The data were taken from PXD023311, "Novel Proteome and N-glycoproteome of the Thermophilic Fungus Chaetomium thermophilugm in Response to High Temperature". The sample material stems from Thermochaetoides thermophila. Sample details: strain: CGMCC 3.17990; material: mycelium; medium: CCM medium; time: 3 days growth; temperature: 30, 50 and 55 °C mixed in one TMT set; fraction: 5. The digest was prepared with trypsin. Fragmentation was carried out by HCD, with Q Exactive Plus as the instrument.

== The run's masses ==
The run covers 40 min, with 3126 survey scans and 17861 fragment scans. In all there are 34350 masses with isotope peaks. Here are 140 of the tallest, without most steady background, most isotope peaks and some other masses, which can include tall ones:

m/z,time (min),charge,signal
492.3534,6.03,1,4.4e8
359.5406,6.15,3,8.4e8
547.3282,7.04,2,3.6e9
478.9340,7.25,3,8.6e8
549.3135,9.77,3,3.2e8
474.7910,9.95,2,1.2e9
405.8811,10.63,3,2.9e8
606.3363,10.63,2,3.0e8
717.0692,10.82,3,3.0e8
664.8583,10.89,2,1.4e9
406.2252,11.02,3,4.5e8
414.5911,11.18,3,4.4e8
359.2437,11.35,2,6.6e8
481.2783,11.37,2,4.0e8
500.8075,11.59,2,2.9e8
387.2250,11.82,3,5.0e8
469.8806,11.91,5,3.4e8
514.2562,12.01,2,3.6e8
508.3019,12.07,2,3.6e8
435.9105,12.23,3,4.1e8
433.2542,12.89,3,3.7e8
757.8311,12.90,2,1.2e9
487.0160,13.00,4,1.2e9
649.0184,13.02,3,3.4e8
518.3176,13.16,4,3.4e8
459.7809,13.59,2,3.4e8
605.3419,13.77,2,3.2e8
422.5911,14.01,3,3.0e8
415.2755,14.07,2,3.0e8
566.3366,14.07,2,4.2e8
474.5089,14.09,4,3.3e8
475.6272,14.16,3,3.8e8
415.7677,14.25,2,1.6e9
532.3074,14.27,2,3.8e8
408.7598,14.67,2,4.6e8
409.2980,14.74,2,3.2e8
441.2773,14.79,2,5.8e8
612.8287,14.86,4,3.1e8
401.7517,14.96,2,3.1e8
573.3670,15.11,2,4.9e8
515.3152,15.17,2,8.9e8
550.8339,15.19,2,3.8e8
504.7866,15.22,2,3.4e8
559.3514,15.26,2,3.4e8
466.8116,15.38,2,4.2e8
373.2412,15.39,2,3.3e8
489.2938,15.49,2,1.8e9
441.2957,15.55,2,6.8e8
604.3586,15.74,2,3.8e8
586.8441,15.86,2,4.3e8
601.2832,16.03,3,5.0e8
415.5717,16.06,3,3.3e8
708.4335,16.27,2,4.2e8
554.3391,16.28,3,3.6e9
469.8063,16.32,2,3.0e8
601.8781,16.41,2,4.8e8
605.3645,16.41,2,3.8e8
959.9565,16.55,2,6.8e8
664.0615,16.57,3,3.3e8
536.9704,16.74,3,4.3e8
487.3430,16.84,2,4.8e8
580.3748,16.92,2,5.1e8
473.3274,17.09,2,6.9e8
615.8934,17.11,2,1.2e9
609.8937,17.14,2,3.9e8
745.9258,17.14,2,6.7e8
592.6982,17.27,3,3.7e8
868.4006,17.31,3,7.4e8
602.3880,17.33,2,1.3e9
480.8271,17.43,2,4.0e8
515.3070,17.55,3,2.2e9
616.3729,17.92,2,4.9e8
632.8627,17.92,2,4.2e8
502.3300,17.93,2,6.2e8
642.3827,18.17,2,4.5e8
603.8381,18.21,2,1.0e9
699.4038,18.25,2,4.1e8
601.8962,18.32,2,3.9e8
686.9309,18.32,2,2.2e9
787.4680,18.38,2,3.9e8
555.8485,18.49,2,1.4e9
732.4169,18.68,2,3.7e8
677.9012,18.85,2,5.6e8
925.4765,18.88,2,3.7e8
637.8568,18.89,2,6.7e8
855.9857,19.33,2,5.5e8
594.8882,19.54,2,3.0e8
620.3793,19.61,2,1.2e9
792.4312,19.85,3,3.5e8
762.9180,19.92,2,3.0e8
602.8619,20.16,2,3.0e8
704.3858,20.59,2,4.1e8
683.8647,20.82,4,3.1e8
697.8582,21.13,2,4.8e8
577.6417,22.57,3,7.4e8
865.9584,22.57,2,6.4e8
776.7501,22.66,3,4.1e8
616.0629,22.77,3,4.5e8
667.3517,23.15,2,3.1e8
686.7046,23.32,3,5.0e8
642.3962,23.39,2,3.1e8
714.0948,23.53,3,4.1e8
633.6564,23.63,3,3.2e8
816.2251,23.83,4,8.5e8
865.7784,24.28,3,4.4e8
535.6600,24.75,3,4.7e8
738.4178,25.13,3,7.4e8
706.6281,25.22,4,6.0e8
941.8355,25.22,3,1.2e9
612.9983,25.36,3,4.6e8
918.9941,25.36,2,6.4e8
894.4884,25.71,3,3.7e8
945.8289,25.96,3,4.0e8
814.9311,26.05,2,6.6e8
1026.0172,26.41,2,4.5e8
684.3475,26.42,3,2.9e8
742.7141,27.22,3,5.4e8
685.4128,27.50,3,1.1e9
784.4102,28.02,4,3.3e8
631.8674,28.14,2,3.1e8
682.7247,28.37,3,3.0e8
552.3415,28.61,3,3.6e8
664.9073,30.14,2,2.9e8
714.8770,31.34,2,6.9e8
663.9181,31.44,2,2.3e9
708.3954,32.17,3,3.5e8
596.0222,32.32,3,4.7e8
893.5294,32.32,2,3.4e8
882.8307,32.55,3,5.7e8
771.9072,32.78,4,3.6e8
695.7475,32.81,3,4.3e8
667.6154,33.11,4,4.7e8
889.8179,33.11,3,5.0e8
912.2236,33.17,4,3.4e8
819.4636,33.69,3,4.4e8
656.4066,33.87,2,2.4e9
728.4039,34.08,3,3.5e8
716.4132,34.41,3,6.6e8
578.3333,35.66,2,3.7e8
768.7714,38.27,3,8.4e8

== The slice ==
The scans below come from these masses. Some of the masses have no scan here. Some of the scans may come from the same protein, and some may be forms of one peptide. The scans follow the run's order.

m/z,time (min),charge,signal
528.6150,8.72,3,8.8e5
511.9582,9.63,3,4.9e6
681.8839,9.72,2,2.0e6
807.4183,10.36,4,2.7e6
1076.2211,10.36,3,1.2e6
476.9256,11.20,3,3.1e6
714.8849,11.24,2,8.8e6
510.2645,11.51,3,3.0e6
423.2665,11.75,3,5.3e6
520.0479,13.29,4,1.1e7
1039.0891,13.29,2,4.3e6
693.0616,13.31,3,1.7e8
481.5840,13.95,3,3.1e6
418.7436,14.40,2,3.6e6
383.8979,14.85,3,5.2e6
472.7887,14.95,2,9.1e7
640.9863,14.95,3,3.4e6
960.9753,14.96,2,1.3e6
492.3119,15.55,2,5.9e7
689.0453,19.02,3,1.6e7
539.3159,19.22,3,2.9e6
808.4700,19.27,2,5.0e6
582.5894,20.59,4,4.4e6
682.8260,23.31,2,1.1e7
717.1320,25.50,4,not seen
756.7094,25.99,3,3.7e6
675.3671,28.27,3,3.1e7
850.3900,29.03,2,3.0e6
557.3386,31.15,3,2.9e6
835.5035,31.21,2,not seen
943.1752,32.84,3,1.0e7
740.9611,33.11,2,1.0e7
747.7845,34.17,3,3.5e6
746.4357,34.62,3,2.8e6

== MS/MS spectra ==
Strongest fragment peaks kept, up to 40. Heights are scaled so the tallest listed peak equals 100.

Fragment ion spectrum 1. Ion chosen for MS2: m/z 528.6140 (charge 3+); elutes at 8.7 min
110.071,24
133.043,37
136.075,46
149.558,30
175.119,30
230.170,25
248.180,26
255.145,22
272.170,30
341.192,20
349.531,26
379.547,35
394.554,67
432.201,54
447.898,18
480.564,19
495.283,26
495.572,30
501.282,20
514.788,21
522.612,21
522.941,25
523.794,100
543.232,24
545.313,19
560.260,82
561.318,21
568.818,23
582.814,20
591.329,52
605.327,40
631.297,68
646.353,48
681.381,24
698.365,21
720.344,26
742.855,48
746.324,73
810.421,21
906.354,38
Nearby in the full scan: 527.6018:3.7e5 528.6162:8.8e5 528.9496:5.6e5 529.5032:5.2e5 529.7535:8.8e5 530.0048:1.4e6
Proposed peptides: {"[TMT6plex]-EVSTQEGH[Carbamidomethyl]ALAR": 0.35}
Source protein: Ras-like protein (CTHT_0051640, G0SDF9, Chaetomium thermophilum), if the peptide is right
Peak labels: imm H 110.071, y(1) 175.119, cleaved tag 230.170, y(6)^2+ 341.192, p-H2O^3+ 522.612, p-NH3^3+ 522.941, b(3) 545.313, b(4) 646.353, y(6) 681.381, y(7) 810.421

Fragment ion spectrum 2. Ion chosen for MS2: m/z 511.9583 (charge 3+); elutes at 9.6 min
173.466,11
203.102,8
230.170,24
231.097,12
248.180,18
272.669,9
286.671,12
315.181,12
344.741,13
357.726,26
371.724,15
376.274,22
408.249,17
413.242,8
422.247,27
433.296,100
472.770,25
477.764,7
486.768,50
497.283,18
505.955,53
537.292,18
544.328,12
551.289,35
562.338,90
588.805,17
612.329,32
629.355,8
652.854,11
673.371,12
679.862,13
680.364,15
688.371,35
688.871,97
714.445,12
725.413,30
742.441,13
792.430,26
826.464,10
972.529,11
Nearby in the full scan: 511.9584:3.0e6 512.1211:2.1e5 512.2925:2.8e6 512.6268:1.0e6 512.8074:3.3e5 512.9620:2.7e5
Proposed peptides: {"[TMT6plex]-RGEGLTEEGK[TMT6plex]": 0.99}
Source protein: Serine/threonine-protein phosphatase 2A activator (CTHT_0042360, G0SAI0, Chaetomium thermophilum)
Peak labels: int(TE-CO) 203.102, cleaved tag 230.170, int(TE) 231.097, y(3)-H2O^2+ 272.669, b(3)^2+ 286.671, b(4)^2+ 315.181, b(5)^2+ 371.724, y(1) 376.274, b(6)-H2O^2+ 413.242, b(6)^2+ 422.247, y(2) 433.296, y(7)-H2O^2+ 472.770, b(7)-H2O^2+ 477.764, b(7)^2+ 486.768, p-H2O^3+ 505.955, y(8)-H2O^2+ 537.292, y(3)-H2O 544.328, b(8)^2+ 551.289, y(3) 562.338, b(4)-NH3 612.329, b(4) 629.355, y(4)-H2O 673.371, a(5) 714.445, b(5)-NH3 725.413, b(5) 742.441, y(5) 792.430, b(6)-NH3 826.464, b(7) 972.529

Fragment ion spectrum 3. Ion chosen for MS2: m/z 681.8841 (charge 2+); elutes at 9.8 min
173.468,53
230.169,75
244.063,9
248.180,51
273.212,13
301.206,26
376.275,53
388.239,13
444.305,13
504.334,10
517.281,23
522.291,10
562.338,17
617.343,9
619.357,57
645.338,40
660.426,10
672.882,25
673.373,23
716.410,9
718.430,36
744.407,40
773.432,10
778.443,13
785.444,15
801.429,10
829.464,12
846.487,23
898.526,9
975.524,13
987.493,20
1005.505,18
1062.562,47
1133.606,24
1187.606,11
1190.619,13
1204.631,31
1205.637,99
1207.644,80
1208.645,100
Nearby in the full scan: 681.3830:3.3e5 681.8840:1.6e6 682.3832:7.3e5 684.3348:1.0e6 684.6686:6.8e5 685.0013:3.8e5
Proposed peptides: {"[TMT6plex]-ASEQVGGEK[TMT6plex]": 0.99}
Source protein: Plasma membrane channel protein (CTHT_0032840, G0S5G1, Chaetomium thermophilum)
Peak labels: cleaved tag 230.169, a(1) 273.212, b(1) 301.206, y(1) 376.275, b(2) 388.239, b(3) 517.281, y(3) 562.338, a(4) 617.343, y(4) 619.357, b(4) 645.338, p-H2O^2+ 672.882, p-NH3^2+ 673.373, a(5) 716.410, y(5) 718.430, b(5) 744.407, a(6) 773.432, b(6) 801.429, y(6)-NH3 829.464, y(6) 846.487, y(7) 975.524, b(8) 987.493, y(8) 1062.562

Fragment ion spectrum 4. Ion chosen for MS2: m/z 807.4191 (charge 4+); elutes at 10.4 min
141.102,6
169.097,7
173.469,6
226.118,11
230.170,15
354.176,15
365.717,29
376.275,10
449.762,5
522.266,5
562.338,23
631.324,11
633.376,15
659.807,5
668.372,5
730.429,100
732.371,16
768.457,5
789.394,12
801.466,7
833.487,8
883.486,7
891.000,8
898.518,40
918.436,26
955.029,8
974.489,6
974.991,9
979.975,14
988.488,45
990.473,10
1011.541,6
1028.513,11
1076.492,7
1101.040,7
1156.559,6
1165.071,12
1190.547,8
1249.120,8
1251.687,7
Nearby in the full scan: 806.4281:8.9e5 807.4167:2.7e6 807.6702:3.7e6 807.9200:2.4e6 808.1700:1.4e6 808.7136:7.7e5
Proposed peptides: {"[TMT6plex]-SENATGEASNQQDGK[TMT6plex]PQQPAPAGEK[TMT6plex]": 0.99}
Source protein: non-specific serine/threonine protein kinase (CTHT_0031400, G0S4L2, Chaetomium thermophilum)
Peak labels: int(PA-CO) 141.102, int(PA) 169.097, int(PQ) 226.118, cleaved tag 230.170, int(PQQ) 354.176, y(5)^2+ 365.717, y(1) 376.275, y(7)^2+ 449.762, int(PQQPA) 522.266, y(3) 562.338, b(4) 631.324, y(4) 633.376, y(5) 730.429, b(5) 732.371, b(6) 789.394, y(6) 801.466, y(12)^2+ 833.487, y(13)^2+ 891.000, y(7) 898.518, b(7) 918.436, y(14)^2+ 955.029, b(15)-NH3^2+ 979.975, b(15)^2+ 988.488, b(17)^2+ 1101.040, b(18)-NH3^2+ 1156.559, b(18)^2+ 1165.071, b(10) 1190.547, b(20)^2+ 1249.120, y(10) 1251.687

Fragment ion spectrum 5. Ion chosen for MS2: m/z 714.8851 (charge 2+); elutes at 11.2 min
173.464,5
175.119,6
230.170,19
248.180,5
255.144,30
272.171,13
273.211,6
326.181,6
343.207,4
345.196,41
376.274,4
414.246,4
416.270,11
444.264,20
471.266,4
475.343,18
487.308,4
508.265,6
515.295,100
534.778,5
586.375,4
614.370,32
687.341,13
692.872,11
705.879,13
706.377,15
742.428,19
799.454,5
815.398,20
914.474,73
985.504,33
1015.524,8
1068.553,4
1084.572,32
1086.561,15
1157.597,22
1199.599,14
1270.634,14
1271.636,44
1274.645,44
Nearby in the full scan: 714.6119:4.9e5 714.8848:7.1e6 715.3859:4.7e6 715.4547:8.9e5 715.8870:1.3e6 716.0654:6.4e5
Proposed peptides: {"[TMT6plex]-DVAVQGDTAAPR": 0.99}
Source protein: Ubiquitin carboxyl-terminal hydrolase (CTHT_0032880, G0S5G5, Chaetomium thermophilum)
Peak labels: y(1) 175.119, cleaved tag 230.170, y(2)-NH3 255.144, y(2) 272.171, y(3)-NH3 326.181, y(3) 343.207, b(1) 345.196, y(4) 414.246, a(2) 416.270, b(2) 444.264, a(3) 487.308, a(4) 586.375, b(4) 614.370, y(7) 687.341, p-H2O^2+ 705.879, p-NH3^2+ 706.377, b(5) 742.428, b(6) 799.454, y(8) 815.398, b(7) 914.474, y(10) 985.504, b(8) 1015.524, b(9)-H2O 1068.553, y(11) 1084.572, b(9) 1086.561, b(10) 1157.597

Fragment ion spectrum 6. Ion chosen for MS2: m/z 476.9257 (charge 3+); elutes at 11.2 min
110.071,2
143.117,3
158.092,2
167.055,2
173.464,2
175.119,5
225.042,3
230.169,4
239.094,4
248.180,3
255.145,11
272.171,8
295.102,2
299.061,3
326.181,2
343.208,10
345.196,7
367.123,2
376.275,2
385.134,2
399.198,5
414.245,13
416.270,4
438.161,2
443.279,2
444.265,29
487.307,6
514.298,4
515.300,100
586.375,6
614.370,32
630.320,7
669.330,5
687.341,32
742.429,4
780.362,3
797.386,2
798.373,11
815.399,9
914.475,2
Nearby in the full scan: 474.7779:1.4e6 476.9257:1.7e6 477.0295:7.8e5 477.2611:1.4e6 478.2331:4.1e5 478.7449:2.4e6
The same neutral mass as scan 5, at another charge and at about the same time. Recurring here: that scan's b(5), b(7), y(1), y(2), y(3), y(4), y(7) and y(8).
Proposed peptides: {"[TMT6plex]-DVAVQGDTAAPR": 0.99}
Source protein: Ubiquitin carboxyl-terminal hydrolase (CTHT_0032880, G0S5G5, Chaetomium thermophilum)
Peak labels: y(1)-NH3 158.092, y(1) 175.119, cleaved tag 230.169, y(2)-NH3 255.145, y(2) 272.171, y(3)-NH3 326.181, y(3) 343.208, b(1) 345.196, y(8)-H2O^2+ 399.198, y(4) 414.245, a(2) 416.270, b(2) 444.265, a(3) 487.307, b(3) 515.300, a(4) 586.375, b(4) 614.370, y(6) 630.320, y(7)-H2O 669.330, y(7) 687.341, b(5) 742.429, y(8)-H2O 797.386, y(8)-NH3 798.373, y(8) 815.399, b(7) 914.475

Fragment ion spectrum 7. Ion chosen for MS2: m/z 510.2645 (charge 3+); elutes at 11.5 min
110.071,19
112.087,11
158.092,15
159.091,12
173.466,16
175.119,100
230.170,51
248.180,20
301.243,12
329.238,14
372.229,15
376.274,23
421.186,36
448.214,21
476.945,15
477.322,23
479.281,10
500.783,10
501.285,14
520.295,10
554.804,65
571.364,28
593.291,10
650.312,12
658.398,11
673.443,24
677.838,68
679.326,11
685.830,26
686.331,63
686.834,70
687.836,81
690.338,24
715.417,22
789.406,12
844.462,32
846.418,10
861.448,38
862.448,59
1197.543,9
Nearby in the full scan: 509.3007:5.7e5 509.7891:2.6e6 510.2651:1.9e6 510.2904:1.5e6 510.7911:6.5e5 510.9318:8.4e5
Proposed peptides: {"[TMT6plex]-NYK[TMT6plex]EDMDR": 0.90}
Source protein: Proteasome subunit alpha type (CTHT_0069850, G0SHF6, Chaetomium thermophilum)
Peak labels: imm R-NH3 112.087, y(1)-NH3 158.092, y(1) 175.119, cleaved tag 230.170, y(3) 421.186, a(2) 479.281, b(5)^2+ 554.804, y(7)^2+ 593.291, b(7)^2+ 677.838

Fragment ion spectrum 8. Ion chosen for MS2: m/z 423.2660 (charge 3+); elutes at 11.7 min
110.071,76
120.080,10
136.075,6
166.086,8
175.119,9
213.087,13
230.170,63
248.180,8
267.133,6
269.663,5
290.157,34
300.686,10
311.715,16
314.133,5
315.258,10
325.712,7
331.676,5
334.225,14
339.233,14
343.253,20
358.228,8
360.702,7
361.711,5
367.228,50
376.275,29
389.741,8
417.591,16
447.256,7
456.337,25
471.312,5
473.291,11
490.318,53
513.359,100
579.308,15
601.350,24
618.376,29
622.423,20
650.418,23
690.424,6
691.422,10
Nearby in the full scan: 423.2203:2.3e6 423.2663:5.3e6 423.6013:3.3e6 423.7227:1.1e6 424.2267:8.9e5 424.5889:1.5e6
Proposed peptides: {"[TMT6plex]-LLGHQNK[TMT6plex]": 0.99}
Source protein: Ribosome assembly protein 4 (CTHT_0055700, G0SC29, Chaetomium thermophilum)
Peak labels: imm H 110.071, cleaved tag 230.170, a(1) 315.258, b(4)^2+ 325.712, b(1) 343.253, y(1) 376.275, b(5)^2+ 389.741, p-NH3^3+ 417.591, b(2) 456.337, y(2)-NH3 473.291, y(2) 490.318, b(3) 513.359, y(3)-NH3 601.350, y(3) 618.376, a(4) 622.423, b(4) 650.418

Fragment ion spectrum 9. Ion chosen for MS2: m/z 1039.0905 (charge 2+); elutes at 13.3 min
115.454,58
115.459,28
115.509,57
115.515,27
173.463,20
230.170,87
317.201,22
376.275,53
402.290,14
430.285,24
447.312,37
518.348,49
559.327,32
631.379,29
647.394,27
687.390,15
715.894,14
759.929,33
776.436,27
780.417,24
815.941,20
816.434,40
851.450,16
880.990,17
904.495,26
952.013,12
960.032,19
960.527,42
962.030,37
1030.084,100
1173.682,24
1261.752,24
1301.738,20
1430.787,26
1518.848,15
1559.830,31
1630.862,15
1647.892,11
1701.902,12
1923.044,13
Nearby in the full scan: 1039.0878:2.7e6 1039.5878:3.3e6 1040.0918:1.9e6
Proposed peptides: {"[TMT6plex]-SIEQEK[TMT6plex]QEEAAK[TMT6plex]": 0.99}
Source protein: Proteasome subunit alpha type (CTHT_0069850, G0SHF6, Chaetomium thermophilum)
Peak labels: cleaved tag 230.170, b(1) 317.201, y(1) 376.275, a(2) 402.290, b(2) 430.285, y(2) 447.312, y(3) 518.348, b(3) 559.327, y(7)^2+ 631.379, y(4) 647.394, b(4) 687.390, b(8)^2+ 715.894, y(9)^2+ 759.929, y(5) 776.436, b(9)^2+ 780.417, b(10)^2+ 815.941, b(5) 816.434, b(11)^2+ 851.450, y(11)^2+ 880.990, y(6) 904.495, p-H2O^2+ 1030.084, b(6) 1173.682, y(7) 1261.752, b(7) 1301.738, b(8) 1430.787, y(9) 1518.848, b(9) 1559.830, b(10) 1630.862, y(10) 1647.892, b(11) 1701.902

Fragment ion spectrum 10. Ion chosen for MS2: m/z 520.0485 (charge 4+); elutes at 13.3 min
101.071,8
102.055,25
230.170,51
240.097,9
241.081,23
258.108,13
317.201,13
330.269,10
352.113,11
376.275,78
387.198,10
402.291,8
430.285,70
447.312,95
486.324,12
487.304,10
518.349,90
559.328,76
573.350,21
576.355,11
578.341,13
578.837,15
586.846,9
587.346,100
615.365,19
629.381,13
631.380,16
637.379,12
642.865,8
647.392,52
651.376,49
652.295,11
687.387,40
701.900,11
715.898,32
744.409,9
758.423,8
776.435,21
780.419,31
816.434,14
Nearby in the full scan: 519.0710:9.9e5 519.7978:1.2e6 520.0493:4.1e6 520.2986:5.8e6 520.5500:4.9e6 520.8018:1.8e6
The same neutral mass as scan 9, at another charge and at about the same time. Shared peaks include scan 9's b(8)^2+, b(9)^2+, y(1), y(2), y(3), y(4), y(5) and y(7)^2+.
Proposed peptides: {"[TMT6plex]-SIEQEK[TMT6plex]QEEAAK[TMT6plex]": 0.99}
Source protein: Proteasome subunit alpha type (CTHT_0069850, G0SHF6, Chaetomium thermophilum)
Peak labels: imm Q 101.071, imm E 102.055, cleaved tag 230.170, int(EQ-H2O) 240.097, int(EQ) 258.108, b(1) 317.201, y(1) 376.275, a(2) 402.291, b(2) 430.285, y(2) 447.312, int(K[TMT6plex]Q) 486.324, int(EK[TMT6plex]) 487.304, y(3) 518.349, b(3) 559.328, b(6)-H2O^2+ 578.341, b(6)-NH3^2+ 578.837, b(6)^2+ 587.346, int(QEK[TMT6plex]) 615.365, y(4)-H2O 629.381, y(7)^2+ 631.380, b(7)-NH3^2+ 642.865, y(4) 647.392, b(7)^2+ 651.376, b(4) 687.387, b(8)^2+ 715.898, int(EQEK[TMT6plex]) 744.409, y(5)-H2O 758.423, y(5) 776.435, b(9)^2+ 780.419, b(5) 816.434

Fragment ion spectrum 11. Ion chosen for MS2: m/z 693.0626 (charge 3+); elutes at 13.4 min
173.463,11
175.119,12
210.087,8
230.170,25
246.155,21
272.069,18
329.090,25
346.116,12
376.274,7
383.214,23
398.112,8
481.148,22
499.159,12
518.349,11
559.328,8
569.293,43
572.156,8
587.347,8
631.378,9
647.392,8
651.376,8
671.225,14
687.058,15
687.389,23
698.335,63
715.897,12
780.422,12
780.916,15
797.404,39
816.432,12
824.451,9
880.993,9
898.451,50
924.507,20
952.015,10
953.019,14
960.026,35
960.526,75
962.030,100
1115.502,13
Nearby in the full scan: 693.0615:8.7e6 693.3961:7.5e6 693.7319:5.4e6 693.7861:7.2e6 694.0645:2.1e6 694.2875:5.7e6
The same neutral mass as scan 9, at another charge and at about the same time. The peaks in common include that scan's b(5), b(8)^2+, b(9)^2+, y(1), y(3), y(4), y(7)^2+ and y(11)^2+.
Proposed peptides: {"[TMT6plex]-SIEQEK[TMT6plex]QEEAAK[TMT6plex]": 0.99}
Source protein: Proteasome subunit alpha type (CTHT_0069850, G0SHF6, Chaetomium thermophilum)
Peak labels: cleaved tag 230.170, y(1) 376.274, y(3) 518.349, b(3) 559.328, b(6)^2+ 587.347, y(7)^2+ 631.378, y(4) 647.392, b(7)^2+ 651.376, p-H2O^3+ 687.058, b(4) 687.389, b(8)^2+ 715.897, b(9)^2+ 780.422, b(9)^2+ iso1 780.916, b(5) 816.432, y(10)^2+ 824.451, y(11)^2+ 880.993

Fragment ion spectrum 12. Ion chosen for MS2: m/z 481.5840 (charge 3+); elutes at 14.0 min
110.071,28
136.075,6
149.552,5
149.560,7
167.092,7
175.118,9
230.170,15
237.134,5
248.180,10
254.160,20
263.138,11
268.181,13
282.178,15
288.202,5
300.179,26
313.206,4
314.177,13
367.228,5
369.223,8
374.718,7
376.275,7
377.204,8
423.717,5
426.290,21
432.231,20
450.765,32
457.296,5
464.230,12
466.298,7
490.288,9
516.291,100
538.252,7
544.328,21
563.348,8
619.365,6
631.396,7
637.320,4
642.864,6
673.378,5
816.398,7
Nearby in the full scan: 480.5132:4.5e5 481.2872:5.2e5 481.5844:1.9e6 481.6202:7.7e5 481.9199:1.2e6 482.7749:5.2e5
Proposed peptides: {"[TMT6plex]-M[Oxidation]LHANDPRPF": 0.98}
Source protein: Putative chromatin structure-remodeling complex protein (CTHT_0030980, G0S475, Chaetomium thermophilum)
Peak labels: imm H 110.071, cleaved tag 230.170, y(2) 263.138, b(3)^2+ 314.177, b(1) 377.204, b(2)-CH4SO 426.290, b(6)^2+ 464.230, b(2) 490.288, y(4) 516.291, b(3)-CH4SO 563.348, y(7) 816.398

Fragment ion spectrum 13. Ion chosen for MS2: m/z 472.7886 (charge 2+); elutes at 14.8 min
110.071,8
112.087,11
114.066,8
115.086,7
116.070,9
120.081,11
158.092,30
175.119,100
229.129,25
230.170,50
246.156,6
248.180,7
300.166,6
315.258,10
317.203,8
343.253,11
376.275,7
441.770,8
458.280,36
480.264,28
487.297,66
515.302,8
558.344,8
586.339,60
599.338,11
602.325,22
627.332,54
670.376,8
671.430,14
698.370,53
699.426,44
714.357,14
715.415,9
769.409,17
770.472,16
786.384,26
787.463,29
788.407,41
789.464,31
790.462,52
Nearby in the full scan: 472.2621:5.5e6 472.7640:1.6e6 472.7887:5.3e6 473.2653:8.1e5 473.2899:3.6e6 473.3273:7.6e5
Proposed peptides: {"[TMT6plex]-IDAGLAR": 0.98}
Source protein: Putative GTPase activating protein (CTHT_0062480, G0SE54, Chaetomium thermophilum)
Peak labels: imm R-NH3 112.087, y(1)-NH3 158.092, y(1) 175.119, y(2)-NH3 229.129, cleaved tag 230.170, y(2) 246.156, a(1) 315.258, b(1) 343.253, b(2) 458.280, y(5) 487.297, a(4) 558.344, b(4) 586.339, y(6) 602.325, a(5) 671.430, b(5) 699.426

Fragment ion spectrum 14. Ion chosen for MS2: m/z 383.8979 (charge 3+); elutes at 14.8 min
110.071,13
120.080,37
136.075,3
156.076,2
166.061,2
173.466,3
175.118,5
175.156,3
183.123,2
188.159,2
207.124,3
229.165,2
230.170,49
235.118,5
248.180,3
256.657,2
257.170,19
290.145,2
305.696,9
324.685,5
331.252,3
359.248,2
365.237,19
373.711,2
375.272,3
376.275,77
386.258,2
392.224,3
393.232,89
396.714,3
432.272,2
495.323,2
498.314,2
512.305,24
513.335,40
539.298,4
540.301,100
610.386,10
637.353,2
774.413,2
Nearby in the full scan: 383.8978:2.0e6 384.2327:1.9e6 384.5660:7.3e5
Proposed peptides: none found

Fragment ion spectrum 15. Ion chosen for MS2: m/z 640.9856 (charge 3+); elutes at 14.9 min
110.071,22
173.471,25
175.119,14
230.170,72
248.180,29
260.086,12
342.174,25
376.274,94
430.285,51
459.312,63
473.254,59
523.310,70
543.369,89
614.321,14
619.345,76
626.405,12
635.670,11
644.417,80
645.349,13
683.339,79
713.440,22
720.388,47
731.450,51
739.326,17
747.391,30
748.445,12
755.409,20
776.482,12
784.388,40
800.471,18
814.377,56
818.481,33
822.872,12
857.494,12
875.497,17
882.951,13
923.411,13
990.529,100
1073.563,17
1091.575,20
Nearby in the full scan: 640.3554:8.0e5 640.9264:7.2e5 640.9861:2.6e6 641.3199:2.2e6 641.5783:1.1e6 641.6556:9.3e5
Proposed peptides: {"[TMT6plex]-SIITSSGDM[Oxidation]TC[Carbamidomethyl]M[Oxidation]K[TMT6plex]": 0.99}
Source protein: G protein beta subunit-like protein (CTHT_0026600, G0S6L1, Chaetomium thermophilum)
Peak labels: cleaved tag 230.170, int(SGD) 260.086, y(3)^2+ 342.174, y(1) 376.274, b(2) 430.285, y(2)-CH4SO 459.312, y(2) 523.310, b(3) 543.369, y(3)-CH4SO 619.345, b(4)-H2O 626.405, b(4) 644.417, y(3) 683.339, b(5)-H2O 713.440, y(4)-CH4SO 720.388, b(5) 731.450, y(4) 784.388, b(6)-H2O 800.471, b(6) 818.481, b(7)-H2O 857.494, b(7) 875.497, b(8) 990.529, b(9)-CH4SO 1073.563

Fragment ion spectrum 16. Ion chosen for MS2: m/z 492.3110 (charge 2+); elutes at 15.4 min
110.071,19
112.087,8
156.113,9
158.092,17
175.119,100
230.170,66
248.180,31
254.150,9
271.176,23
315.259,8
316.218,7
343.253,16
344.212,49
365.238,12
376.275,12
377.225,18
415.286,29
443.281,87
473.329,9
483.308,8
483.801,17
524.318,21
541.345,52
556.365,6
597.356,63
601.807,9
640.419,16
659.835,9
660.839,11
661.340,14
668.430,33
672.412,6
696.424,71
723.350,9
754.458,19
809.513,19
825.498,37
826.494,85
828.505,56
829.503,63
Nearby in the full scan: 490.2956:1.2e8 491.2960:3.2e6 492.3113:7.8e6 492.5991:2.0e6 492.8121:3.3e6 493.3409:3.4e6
Proposed peptides: {"[TMT6plex]-NVPGVLR": 0.75}
Source protein: 2-oxoglutarate reductase (CTHT_0028080, G0S7G7, Chaetomium thermophilum), if the peptide is right
Peak labels: imm R-NH3 112.087, y(1)-NH3 158.092, y(1) 175.119, cleaved tag 230.170, int(VPG) 254.150, y(5)^2+ 271.176, a(1) 316.218, b(1) 344.212, a(2) 415.286, b(2) 443.281, p-H2O^2+ 483.308, p-NH3^2+ 483.801, y(5)-NH3 524.318, y(5) 541.345, b(4) 597.356, y(6) 640.419, a(5) 668.430, b(5) 696.424, b(6) 809.513

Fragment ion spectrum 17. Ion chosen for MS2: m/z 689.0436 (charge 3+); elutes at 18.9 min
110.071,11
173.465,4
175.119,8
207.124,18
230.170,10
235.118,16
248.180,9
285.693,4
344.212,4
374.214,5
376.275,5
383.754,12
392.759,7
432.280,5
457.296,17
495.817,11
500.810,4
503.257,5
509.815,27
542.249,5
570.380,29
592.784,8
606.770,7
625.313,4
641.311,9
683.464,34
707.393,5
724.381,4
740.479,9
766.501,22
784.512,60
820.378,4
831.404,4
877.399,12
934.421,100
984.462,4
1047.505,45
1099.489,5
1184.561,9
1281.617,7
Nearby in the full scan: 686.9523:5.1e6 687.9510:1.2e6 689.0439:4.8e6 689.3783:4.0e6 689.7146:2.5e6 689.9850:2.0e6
Proposed peptides: {"[TMT6plex]-NIILTPHIGGSTEEAQR": 0.99}
Source protein: 2-oxoglutarate reductase (CTHT_0028080, G0S7G7, Chaetomium thermophilum)
Peak labels: imm H 110.071, y(1) 175.119, int(PH-CO) 207.124, cleaved tag 230.170, int(PH) 235.118, b(1) 344.212, y(3) 374.214, b(2) 457.296, b(7)-H2O^2+ 500.810, y(4) 503.257, b(7)^2+ 509.815, b(3) 570.380, y(11)^2+ 592.784, y(12)^2+ 641.311, b(4) 683.464, b(5)-H2O 766.501, b(5) 784.512, y(7) 820.378, y(8) 877.399, y(9) 934.421, y(10) 1047.505, y(11) 1184.561, y(12) 1281.617

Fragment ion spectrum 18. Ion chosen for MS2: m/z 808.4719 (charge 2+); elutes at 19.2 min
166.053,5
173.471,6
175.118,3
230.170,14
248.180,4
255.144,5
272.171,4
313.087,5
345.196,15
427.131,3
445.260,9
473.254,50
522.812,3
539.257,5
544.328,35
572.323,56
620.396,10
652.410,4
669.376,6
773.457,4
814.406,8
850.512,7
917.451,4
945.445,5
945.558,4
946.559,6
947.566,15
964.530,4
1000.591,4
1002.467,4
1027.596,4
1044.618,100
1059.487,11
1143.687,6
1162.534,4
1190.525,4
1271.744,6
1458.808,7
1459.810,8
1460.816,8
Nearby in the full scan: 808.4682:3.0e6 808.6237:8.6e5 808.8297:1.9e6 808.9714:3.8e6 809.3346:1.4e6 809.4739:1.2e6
Proposed peptides: {"[TMT6plex]-DQVPPPTPVALPR": 0.99}
Source protein: Uncharacterized protein (CTHT_0048650, G0SB26, Chaetomium thermophilum)
Peak labels: y(1) 175.118, cleaved tag 230.170, y(2)-NH3 255.144, y(2) 272.171, b(1) 345.196, a(2) 445.260, b(2) 473.254, y(10)^2+ 522.812, a(3) 544.328, b(3) 572.323, y(6) 652.410, b(4) 669.376, y(8) 850.512, y(9) 947.566, b(7) 964.530, y(10)-NH3 1027.596, y(10) 1044.618, y(11) 1143.687, y(12) 1271.744
Likely co-fragmented peptide: [TMT6plex]-GPAGGMGGMGGMGGM[Oxidation]M[Oxidation] (2+, m/z 808.83): y(1) 166.053, y(2) 313.087, y(4) 427.131, b(8) 814.406, b(9) 945.445, b(10) 1002.467, b(11) 1059.487, b(12) 1190.525

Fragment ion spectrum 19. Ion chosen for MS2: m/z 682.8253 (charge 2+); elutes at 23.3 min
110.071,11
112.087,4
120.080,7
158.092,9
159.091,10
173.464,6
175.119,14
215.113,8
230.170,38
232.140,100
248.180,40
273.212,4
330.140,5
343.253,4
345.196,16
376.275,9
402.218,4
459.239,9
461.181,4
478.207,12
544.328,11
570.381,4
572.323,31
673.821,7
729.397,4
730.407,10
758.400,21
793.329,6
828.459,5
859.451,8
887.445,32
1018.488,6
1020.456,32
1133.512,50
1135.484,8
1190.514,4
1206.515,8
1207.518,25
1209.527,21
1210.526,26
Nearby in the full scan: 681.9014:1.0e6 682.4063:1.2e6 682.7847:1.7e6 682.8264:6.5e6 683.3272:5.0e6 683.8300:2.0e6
Proposed peptides: {"[TMT6plex]-DGGLWEMDGR": 0.99}
Source protein: Ubiquitin carboxyl-terminal hydrolase (CTHT_0032880, G0S5G5, Chaetomium thermophilum)
Peak labels: imm R-NH3 112.087, y(1)-NH3 158.092, imm W 159.091, y(1) 175.119, y(2)-NH3 215.113, cleaved tag 230.170, y(2) 232.140, y(3)-NH3 330.140, b(1) 345.196, b(2) 402.218, b(3) 459.239, y(4)-NH3 461.181, y(4) 478.207, a(4) 544.328, b(4) 572.323, p-H2O^2+ 673.821, a(5) 730.407, b(5) 758.400, y(6) 793.329, a(6) 859.451, b(6) 887.445, b(7) 1018.488, y(9) 1020.456, b(8) 1133.512

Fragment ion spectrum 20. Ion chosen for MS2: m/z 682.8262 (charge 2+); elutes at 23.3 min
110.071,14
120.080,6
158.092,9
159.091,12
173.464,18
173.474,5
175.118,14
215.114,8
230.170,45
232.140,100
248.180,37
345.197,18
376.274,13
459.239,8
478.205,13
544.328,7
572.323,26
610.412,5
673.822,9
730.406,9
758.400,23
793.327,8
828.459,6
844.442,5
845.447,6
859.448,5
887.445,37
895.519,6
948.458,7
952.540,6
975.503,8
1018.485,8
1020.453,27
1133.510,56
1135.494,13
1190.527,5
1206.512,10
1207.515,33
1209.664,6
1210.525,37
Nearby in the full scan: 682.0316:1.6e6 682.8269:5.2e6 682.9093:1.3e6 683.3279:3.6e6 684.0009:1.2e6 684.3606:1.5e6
Same precursor as scan 19 and at about the same time. Shared peaks include scan 19's b(6), b(7), b(8), y(1), y(2), y(4), y(6) and y(9).
Proposed peptides: {"[TMT6plex]-DGGLWEMDGR": 0.99}
Source protein: Ubiquitin carboxyl-terminal hydrolase (CTHT_0032880, G0S5G5, Chaetomium thermophilum)
Peak labels: y(1)-NH3 158.092, imm W 159.091, y(1) 175.118, y(2)-NH3 215.114, cleaved tag 230.170, y(2) 232.140, b(1) 345.197, b(3) 459.239, y(4) 478.205, a(4) 544.328, b(4) 572.323, p-H2O^2+ 673.822, a(5) 730.406, b(5) 758.400, y(6) 793.327, a(6) 859.448, b(6) 887.445, b(7) 1018.485, y(9) 1020.453, b(8) 1133.510, b(9) 1190.527

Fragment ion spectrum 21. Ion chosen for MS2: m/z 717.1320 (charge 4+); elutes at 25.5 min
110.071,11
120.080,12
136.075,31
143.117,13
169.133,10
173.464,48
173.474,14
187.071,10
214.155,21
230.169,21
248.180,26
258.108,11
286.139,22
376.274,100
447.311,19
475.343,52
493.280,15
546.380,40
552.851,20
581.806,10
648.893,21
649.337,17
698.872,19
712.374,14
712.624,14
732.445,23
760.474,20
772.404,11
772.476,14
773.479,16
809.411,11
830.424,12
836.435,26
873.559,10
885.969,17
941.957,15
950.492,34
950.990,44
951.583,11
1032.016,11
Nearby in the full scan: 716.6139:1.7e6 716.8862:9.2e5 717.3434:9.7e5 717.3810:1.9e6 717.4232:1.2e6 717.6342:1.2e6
Proposed peptides: {"[TMT6plex]-ALSVFSPDGH[Carbamidomethyl]VFQVEYAGEAVK[TMT6plex]": 0.55, "[TMT6plex]-ALSVFSPD[Carbamidomethyl]GHVFQVEYAGEAVK[TMT6plex]": 0.15}
The peaks do not settle the modification site.
Source protein: Proteasome subunit alpha type (CTHT_0069850, G0SHF6, Chaetomium thermophilum), if the peptide is right
Peak labels, taking the likeliest candidate: imm H 110.071, imm F 120.080, imm Y 136.075, int(GE) 187.071, cleaved tag 230.169, int(AGE) 258.108, y(1) 376.274, y(2) 475.343, y(3) 546.380, b(10)^2+ 649.337, b(11)^2+ 698.872, p-H2O^4+ 712.624, y(5) 732.445, b(12)^2+ 772.404, b(13)^2+ 836.435, b(14)^2+ 885.969, b(15)^2+ 950.492, b(15)^2+ iso1 950.990, b(16)^2+ 1032.016

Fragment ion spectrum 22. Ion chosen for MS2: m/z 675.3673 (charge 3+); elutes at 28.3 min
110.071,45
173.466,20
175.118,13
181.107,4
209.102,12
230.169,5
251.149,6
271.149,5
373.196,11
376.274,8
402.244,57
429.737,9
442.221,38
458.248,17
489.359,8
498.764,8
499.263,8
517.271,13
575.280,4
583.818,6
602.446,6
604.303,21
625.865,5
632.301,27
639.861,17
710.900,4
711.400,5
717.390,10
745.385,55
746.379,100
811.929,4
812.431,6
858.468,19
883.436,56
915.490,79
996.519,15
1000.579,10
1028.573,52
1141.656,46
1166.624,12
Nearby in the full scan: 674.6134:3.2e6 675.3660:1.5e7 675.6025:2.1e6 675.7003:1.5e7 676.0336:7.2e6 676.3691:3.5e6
Proposed peptides: {"[TMT6plex]-NAC[Carbamidomethyl]GLIGLLHAASN[Deamidated]GAVR": 0.99}
Source protein: Ubiquitin carboxyl-terminal hydrolase (CTHT_0032880, G0S5G5, Chaetomium thermophilum)
Peak labels: imm H 110.071, y(1) 175.118, int(HA-CO) 181.107, int(HA) 209.102, cleaved tag 230.169, int(LH) 251.149, y(4) 402.244, y(9)^2+ 442.221, y(10)^2+ 498.764, y(10)^2+ iso1 499.263, y(5) 517.271, b(3) 575.280, y(12)^2+ 583.818, y(6) 604.303, b(4) 632.301, b(10)^2+ 639.861, b(12)^2+ 710.900, b(12)^2+ iso1 711.400, a(5) 717.390, b(5) 745.385, y(8) 746.379, b(14)^2+ 811.929, b(14)^2+ iso1 812.431, b(6) 858.468, y(9) 883.436, b(7) 915.490, y(10) 996.519, a(8) 1000.579, b(8) 1028.573, b(9) 1141.656, y(12) 1166.624

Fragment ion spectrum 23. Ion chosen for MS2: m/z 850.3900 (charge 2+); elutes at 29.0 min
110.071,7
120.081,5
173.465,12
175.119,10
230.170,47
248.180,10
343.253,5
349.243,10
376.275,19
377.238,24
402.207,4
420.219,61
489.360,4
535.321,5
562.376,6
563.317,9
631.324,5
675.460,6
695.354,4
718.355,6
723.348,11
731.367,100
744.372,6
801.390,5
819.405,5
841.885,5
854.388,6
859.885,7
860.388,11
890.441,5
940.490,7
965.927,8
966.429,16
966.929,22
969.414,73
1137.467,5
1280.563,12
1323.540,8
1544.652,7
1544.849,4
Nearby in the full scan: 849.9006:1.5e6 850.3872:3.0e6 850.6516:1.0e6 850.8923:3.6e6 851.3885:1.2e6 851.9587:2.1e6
Proposed peptides: {"[TMT6plex]-FWC[Carbamidomethyl]MDPVDGTSR": 0.99}
Source protein: 3'(2'),5'-bisphosphate nucleotidase (CTHT_0019330, G0S319, Chaetomium thermophilum)
Peak labels: imm F 120.081, y(1) 175.119, cleaved tag 230.170, a(1) 349.243, b(1) 377.238, y(4)-H2O 402.207, y(4) 420.219, a(2) 535.321, b(2) 563.317, a(3) 695.354, b(3) 723.348, y(7) 731.367, p-NH3^2+ 841.885, b(4) 854.388, b(5) 969.414, y(10) 1137.467, b(8) 1280.563, y(11) 1323.540

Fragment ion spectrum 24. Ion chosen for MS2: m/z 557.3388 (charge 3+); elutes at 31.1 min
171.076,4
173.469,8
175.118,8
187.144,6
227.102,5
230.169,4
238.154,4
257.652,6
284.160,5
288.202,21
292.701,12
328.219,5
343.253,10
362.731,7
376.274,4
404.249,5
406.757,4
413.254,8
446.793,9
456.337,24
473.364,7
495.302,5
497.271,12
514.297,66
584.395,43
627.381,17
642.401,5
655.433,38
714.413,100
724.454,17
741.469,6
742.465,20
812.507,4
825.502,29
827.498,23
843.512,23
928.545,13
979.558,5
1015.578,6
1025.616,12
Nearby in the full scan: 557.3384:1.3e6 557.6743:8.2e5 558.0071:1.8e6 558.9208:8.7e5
Proposed peptides: {"[TMT6plex]-LLQASTISLPELR": 0.99}
Source protein: Putative GTPase activating protein (CTHT_0062480, G0SE54, Chaetomium thermophilum)
Peak labels: y(1) 175.118, int(PE) 227.102, cleaved tag 230.169, y(4)^2+ 257.652, y(2) 288.202, b(1) 343.253, b(2) 456.337, y(4)-NH3 497.271, y(4) 514.297, b(3) 584.395, y(5) 627.381, b(4) 655.433, y(6) 714.413, b(5)-H2O 724.454, b(5) 742.465, b(6)-H2O 825.502, y(7) 827.498, b(6) 843.512, y(8) 928.545, y(9) 1015.578, b(8)-H2O 1025.616

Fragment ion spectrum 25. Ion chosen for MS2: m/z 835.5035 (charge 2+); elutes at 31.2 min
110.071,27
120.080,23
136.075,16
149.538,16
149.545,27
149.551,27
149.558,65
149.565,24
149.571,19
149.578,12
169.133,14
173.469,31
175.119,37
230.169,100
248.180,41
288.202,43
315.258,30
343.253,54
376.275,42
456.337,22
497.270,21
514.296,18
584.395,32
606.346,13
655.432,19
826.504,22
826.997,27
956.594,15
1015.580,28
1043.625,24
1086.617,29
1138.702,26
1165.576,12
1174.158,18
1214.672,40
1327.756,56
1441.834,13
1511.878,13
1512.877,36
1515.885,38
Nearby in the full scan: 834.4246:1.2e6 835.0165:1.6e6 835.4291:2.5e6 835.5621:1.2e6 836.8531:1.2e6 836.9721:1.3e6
The same neutral mass as scan 24, at another charge and at about the same time. Recurring here: that scan's b(1), b(2), b(3), b(4), y(1), y(2), y(4) and y(9).
Proposed peptides: {"[TMT6plex]-LLQASTISLPELR": 0.99}
Source protein: Putative GTPase activating protein (CTHT_0062480, G0SE54, Chaetomium thermophilum)
Peak labels: y(1) 175.119, cleaved tag 230.169, y(2) 288.202, a(1) 315.258, b(1) 343.253, b(2) 456.337, y(4)-NH3 497.270, y(4) 514.296, b(3) 584.395, b(4) 655.432, p-H2O^2+ 826.504, p-NH3^2+ 826.997, b(7) 956.594, y(9) 1015.580, b(8) 1043.625, y(10) 1086.617, b(9)-H2O 1138.702, y(11) 1214.672, y(12) 1327.756

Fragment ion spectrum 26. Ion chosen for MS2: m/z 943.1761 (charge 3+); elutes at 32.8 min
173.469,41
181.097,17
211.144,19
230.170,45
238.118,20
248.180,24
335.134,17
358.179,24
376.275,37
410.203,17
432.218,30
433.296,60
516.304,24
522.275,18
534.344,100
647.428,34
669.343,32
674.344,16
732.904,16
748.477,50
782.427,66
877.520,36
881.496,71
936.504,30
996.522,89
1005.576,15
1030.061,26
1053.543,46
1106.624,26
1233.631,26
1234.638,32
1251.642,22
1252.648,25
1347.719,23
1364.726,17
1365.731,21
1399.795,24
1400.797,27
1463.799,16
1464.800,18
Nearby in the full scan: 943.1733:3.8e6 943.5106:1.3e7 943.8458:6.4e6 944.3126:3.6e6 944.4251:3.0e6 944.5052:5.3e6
Proposed peptides: {"[TMT6plex]-YEFLVDGPTIPLM[Oxidation]TQETITGK[TMT6plex]": 0.99}
Source protein: Glyoxal oxidase-like protein (CTHT_0053960, G0SBL0, Chaetomium thermophilum)
Peak labels: int(IP) 211.144, cleaved tag 230.170, int(PLM[Oxidation]) 358.179, y(1) 376.275, y(2) 433.296, b(2) 522.275, y(3) 534.344, y(4) 647.428, b(3) 669.343, y(5) 748.477, b(4) 782.427, y(6) 877.520, b(5) 881.496, b(6) 996.522, y(7) 1005.576, b(7) 1053.543, y(8) 1106.624, b(9)-H2O 1233.631, b(9)-H2O iso1 1234.638, b(9) 1251.642, b(9) iso1 1252.648, b(10) 1364.726, b(10) iso1 1365.731, y(11)-CH4SO 1399.795, y(11)-CH4SO iso1 1400.797, y(11) 1463.799, y(11) iso1 1464.800

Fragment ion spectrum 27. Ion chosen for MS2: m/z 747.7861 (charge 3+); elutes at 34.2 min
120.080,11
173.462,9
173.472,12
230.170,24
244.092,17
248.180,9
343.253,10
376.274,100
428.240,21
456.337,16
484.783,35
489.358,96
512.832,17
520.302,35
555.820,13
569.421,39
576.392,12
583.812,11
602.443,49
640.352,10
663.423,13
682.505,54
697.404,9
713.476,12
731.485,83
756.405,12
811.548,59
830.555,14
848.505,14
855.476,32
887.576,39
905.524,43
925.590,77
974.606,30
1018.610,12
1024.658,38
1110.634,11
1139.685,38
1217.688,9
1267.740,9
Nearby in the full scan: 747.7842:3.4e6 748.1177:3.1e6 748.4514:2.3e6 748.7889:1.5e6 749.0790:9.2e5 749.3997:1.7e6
Proposed peptides: {"[TMT6plex]-ILLLENVN[Deamidated]QSGVEILK[TMT6plex]": 0.98}
Source protein: 2-oxoglutarate reductase (CTHT_0028080, G0S7G7, Chaetomium thermophilum)
Peak labels: cleaved tag 230.170, int(EN) 244.092, b(1) 343.253, y(1) 376.274, b(2) 456.337, y(2) 489.358, b(3) 569.421, y(3) 602.443, b(4) 682.505, y(4)-H2O 713.476, y(4) 731.485, b(5) 811.548, y(5) 830.555, y(6) 887.576, b(6) 925.590, y(7) 974.606, b(7) 1024.658, b(8) 1139.685, y(9) 1217.688, b(9) 1267.740

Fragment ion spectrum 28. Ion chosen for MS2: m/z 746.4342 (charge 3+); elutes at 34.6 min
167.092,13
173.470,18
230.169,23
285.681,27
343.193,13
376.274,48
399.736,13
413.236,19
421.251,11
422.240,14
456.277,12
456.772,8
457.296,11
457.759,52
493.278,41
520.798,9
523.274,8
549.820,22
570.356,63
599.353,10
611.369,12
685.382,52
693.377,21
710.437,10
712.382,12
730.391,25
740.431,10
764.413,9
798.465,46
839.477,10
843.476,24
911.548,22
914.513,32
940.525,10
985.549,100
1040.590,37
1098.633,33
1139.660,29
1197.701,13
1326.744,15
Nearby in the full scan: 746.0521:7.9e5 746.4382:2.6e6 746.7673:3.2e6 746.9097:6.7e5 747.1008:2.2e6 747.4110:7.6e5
Proposed peptides: {"[TMT6plex]-LENGSLAAIVEIIDH[Carbamidomethyl]K[TMT6plex]": 0.90}
Source protein: 60S ribosomal protein L14-like protein (CTHT_0014490, G0S1R0, Chaetomium thermophilum)
Peak labels: cleaved tag 230.169, y(2)^2+ 285.681, y(3)^2+ 343.193, y(1) 376.274, y(4)^2+ 399.736, int(AIVE) 413.236, y(5)^2+ 456.277, y(6)^2+ 520.798, y(2) 570.356, y(3) 685.382, b(5)-H2O 712.382, b(5) 730.391, p-H2O^3+ 740.431, y(4) 798.465, b(6) 843.476, y(5) 911.548, b(7) 914.513, b(8) 985.549, y(6) 1040.590, b(9) 1098.633, y(7) 1139.660, b(10) 1197.701, b(11) 1326.744

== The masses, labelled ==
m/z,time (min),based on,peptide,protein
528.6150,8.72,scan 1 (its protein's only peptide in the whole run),[TMT6plex]-EVSTQEGH[Carbamidomethyl]ALAR (only a guess),"Ras-like protein (G0SDF9), if the peptide is right (rests on one peptide)"
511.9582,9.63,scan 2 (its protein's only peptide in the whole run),[TMT6plex]-RGEGLTEEGK[TMT6plex],Serine/threonine-protein phosphatase 2A activator (G0SAI0) (rests on one peptide)
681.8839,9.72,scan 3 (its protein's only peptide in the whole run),[TMT6plex]-ASEQVGGEK[TMT6plex],Plasma membrane channel protein (G0S5G1) (rests on one peptide)
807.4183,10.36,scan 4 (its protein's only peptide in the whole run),[TMT6plex]-SENATGEASNQQDGK[TMT6plex]PQQPAPAGEK[TMT6plex],non-specific serine/threonine protein kinase (G0S4L2) (rests on one peptide)
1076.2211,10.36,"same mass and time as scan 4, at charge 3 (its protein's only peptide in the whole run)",[TMT6plex]-SENATGEASNQQDGK[TMT6plex]PQQPAPAGEK[TMT6plex],non-specific serine/threonine protein kinase (G0S4L2) (rests on one peptide)
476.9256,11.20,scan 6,[TMT6plex]-DVAVQGDTAAPR,Ubiquitin carboxyl-terminal hydrolase (G0S5G5)
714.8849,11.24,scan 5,[TMT6plex]-DVAVQGDTAAPR,Ubiquitin carboxyl-terminal hydrolase (G0S5G5)
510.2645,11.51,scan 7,[TMT6plex]-NYK[TMT6plex]EDMDR,Proteasome subunit alpha type (G0SHF6)
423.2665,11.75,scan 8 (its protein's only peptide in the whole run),[TMT6plex]-LLGHQNK[TMT6plex],CTHT_0055700 (rests on one peptide)
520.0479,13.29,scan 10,[TMT6plex]-SIEQEK[TMT6plex]QEEAAK[TMT6plex],Proteasome subunit alpha type (G0SHF6)
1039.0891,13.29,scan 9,[TMT6plex]-SIEQEK[TMT6plex]QEEAAK[TMT6plex],Proteasome subunit alpha type (G0SHF6)
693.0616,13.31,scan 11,[TMT6plex]-SIEQEK[TMT6plex]QEEAAK[TMT6plex],Proteasome subunit alpha type (G0SHF6)
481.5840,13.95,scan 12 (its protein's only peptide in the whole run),[TMT6plex]-M[Oxidation]LHANDPRPF,Putative chromatin structure-remodeling complex protein (G0S475) (rests on one peptide)
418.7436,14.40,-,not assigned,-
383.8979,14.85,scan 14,not assigned,-
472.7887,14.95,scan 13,[TMT6plex]-IDAGLAR,Putative GTPase activating protein (G0SE54)
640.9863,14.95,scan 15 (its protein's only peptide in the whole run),[TMT6plex]-SIITSSGDM[Oxidation]TC[Carbamidomethyl]M[Oxidation]K[TMT6plex],G protein beta subunit-like protein (G0S6L1) (rests on one peptide)
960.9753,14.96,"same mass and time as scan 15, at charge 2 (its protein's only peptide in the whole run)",[TMT6plex]-SIITSSGDM[Oxidation]TC[Carbamidomethyl]M[Oxidation]K[TMT6plex],G protein beta subunit-like protein (G0S6L1) (rests on one peptide)
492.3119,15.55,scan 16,[TMT6plex]-NVPGVLR (uncertain),"2-oxoglutarate reductase (G0S7G7), if the peptide is right"
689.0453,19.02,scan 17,[TMT6plex]-NIILTPHIGGSTEEAQR,2-oxoglutarate reductase (G0S7G7)
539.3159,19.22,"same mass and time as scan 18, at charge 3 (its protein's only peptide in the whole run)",[TMT6plex]-DQVPPPTPVALPR,Uncharacterized protein (G0SB26) (rests on one peptide)
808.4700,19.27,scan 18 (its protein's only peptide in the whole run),[TMT6plex]-DQVPPPTPVALPR,Uncharacterized protein (G0SB26) (rests on one peptide)
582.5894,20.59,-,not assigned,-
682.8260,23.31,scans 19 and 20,[TMT6plex]-DGGLWEMDGR,Ubiquitin carboxyl-terminal hydrolase (G0S5G5)
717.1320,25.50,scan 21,[TMT6plex]-ALSVFSPDGH[Carbamidomethyl]VFQVEYAGEAVK[TMT6plex] (uncertain),"Proteasome subunit alpha type (G0SHF6), if the peptide is right"
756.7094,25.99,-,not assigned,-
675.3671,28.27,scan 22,[TMT6plex]-NAC[Carbamidomethyl]GLIGLLHAASN[Deamidated]GAVR,Ubiquitin carboxyl-terminal hydrolase (G0S5G5)
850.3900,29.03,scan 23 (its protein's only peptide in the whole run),[TMT6plex]-FWC[Carbamidomethyl]MDPVDGTSR,"3'(2'),5'-bisphosphate nucleotidase (G0S319) (rests on one peptide)"
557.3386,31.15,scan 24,[TMT6plex]-LLQASTISLPELR,Putative GTPase activating protein (G0SE54)
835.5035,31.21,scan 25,[TMT6plex]-LLQASTISLPELR,Putative GTPase activating protein (G0SE54)
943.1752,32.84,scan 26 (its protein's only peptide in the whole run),[TMT6plex]-YEFLVDGPTIPLM[Oxidation]TQETITGK[TMT6plex],Glyoxal oxidase-like protein (G0SBL0) (rests on one peptide)
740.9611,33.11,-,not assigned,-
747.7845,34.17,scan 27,[TMT6plex]-ILLLENVN[Deamidated]QSGVEILK[TMT6plex],2-oxoglutarate reductase (G0S7G7)
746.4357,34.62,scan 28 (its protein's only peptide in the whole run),[TMT6plex]-LENGSLAAIVEIIDH[Carbamidomethyl]K[TMT6plex],60S ribosomal protein L14-like protein (G0S1R0) (rests on one peptide)

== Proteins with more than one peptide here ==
- Scans 5, 6, 19, 20 and 22: 3 peptides of Ubiquitin carboxyl-terminal hydrolase (CTHT_0032880, G0S5G5, Chaetomium thermophilum). These scans cover residues 107-124, 164-175 and 192-201 of its 250 residues.
- Scans 7, 9, 10 and 11: 2 peptides of Proteasome subunit alpha type (CTHT_0069850, G0SHF6, Chaetomium thermophilum). These scans cover residues 179-186 and 233-244 of its 269 residues. Scan 21 may belong here too.
- Scans 13, 24 and 25: 2 peptides of Putative GTPase activating protein (CTHT_0062480, G0SE54, Chaetomium thermophilum). These scans cover residues 227-239 and 435-441 of its 574 residues.
- Scans 17 and 27: 2 peptides of 2-oxoglutarate reductase (CTHT_0028080, G0S7G7, Chaetomium thermophilum). These scans cover residues 68-83 and 347-363 of its 475 residues. Scan 16 may belong here too.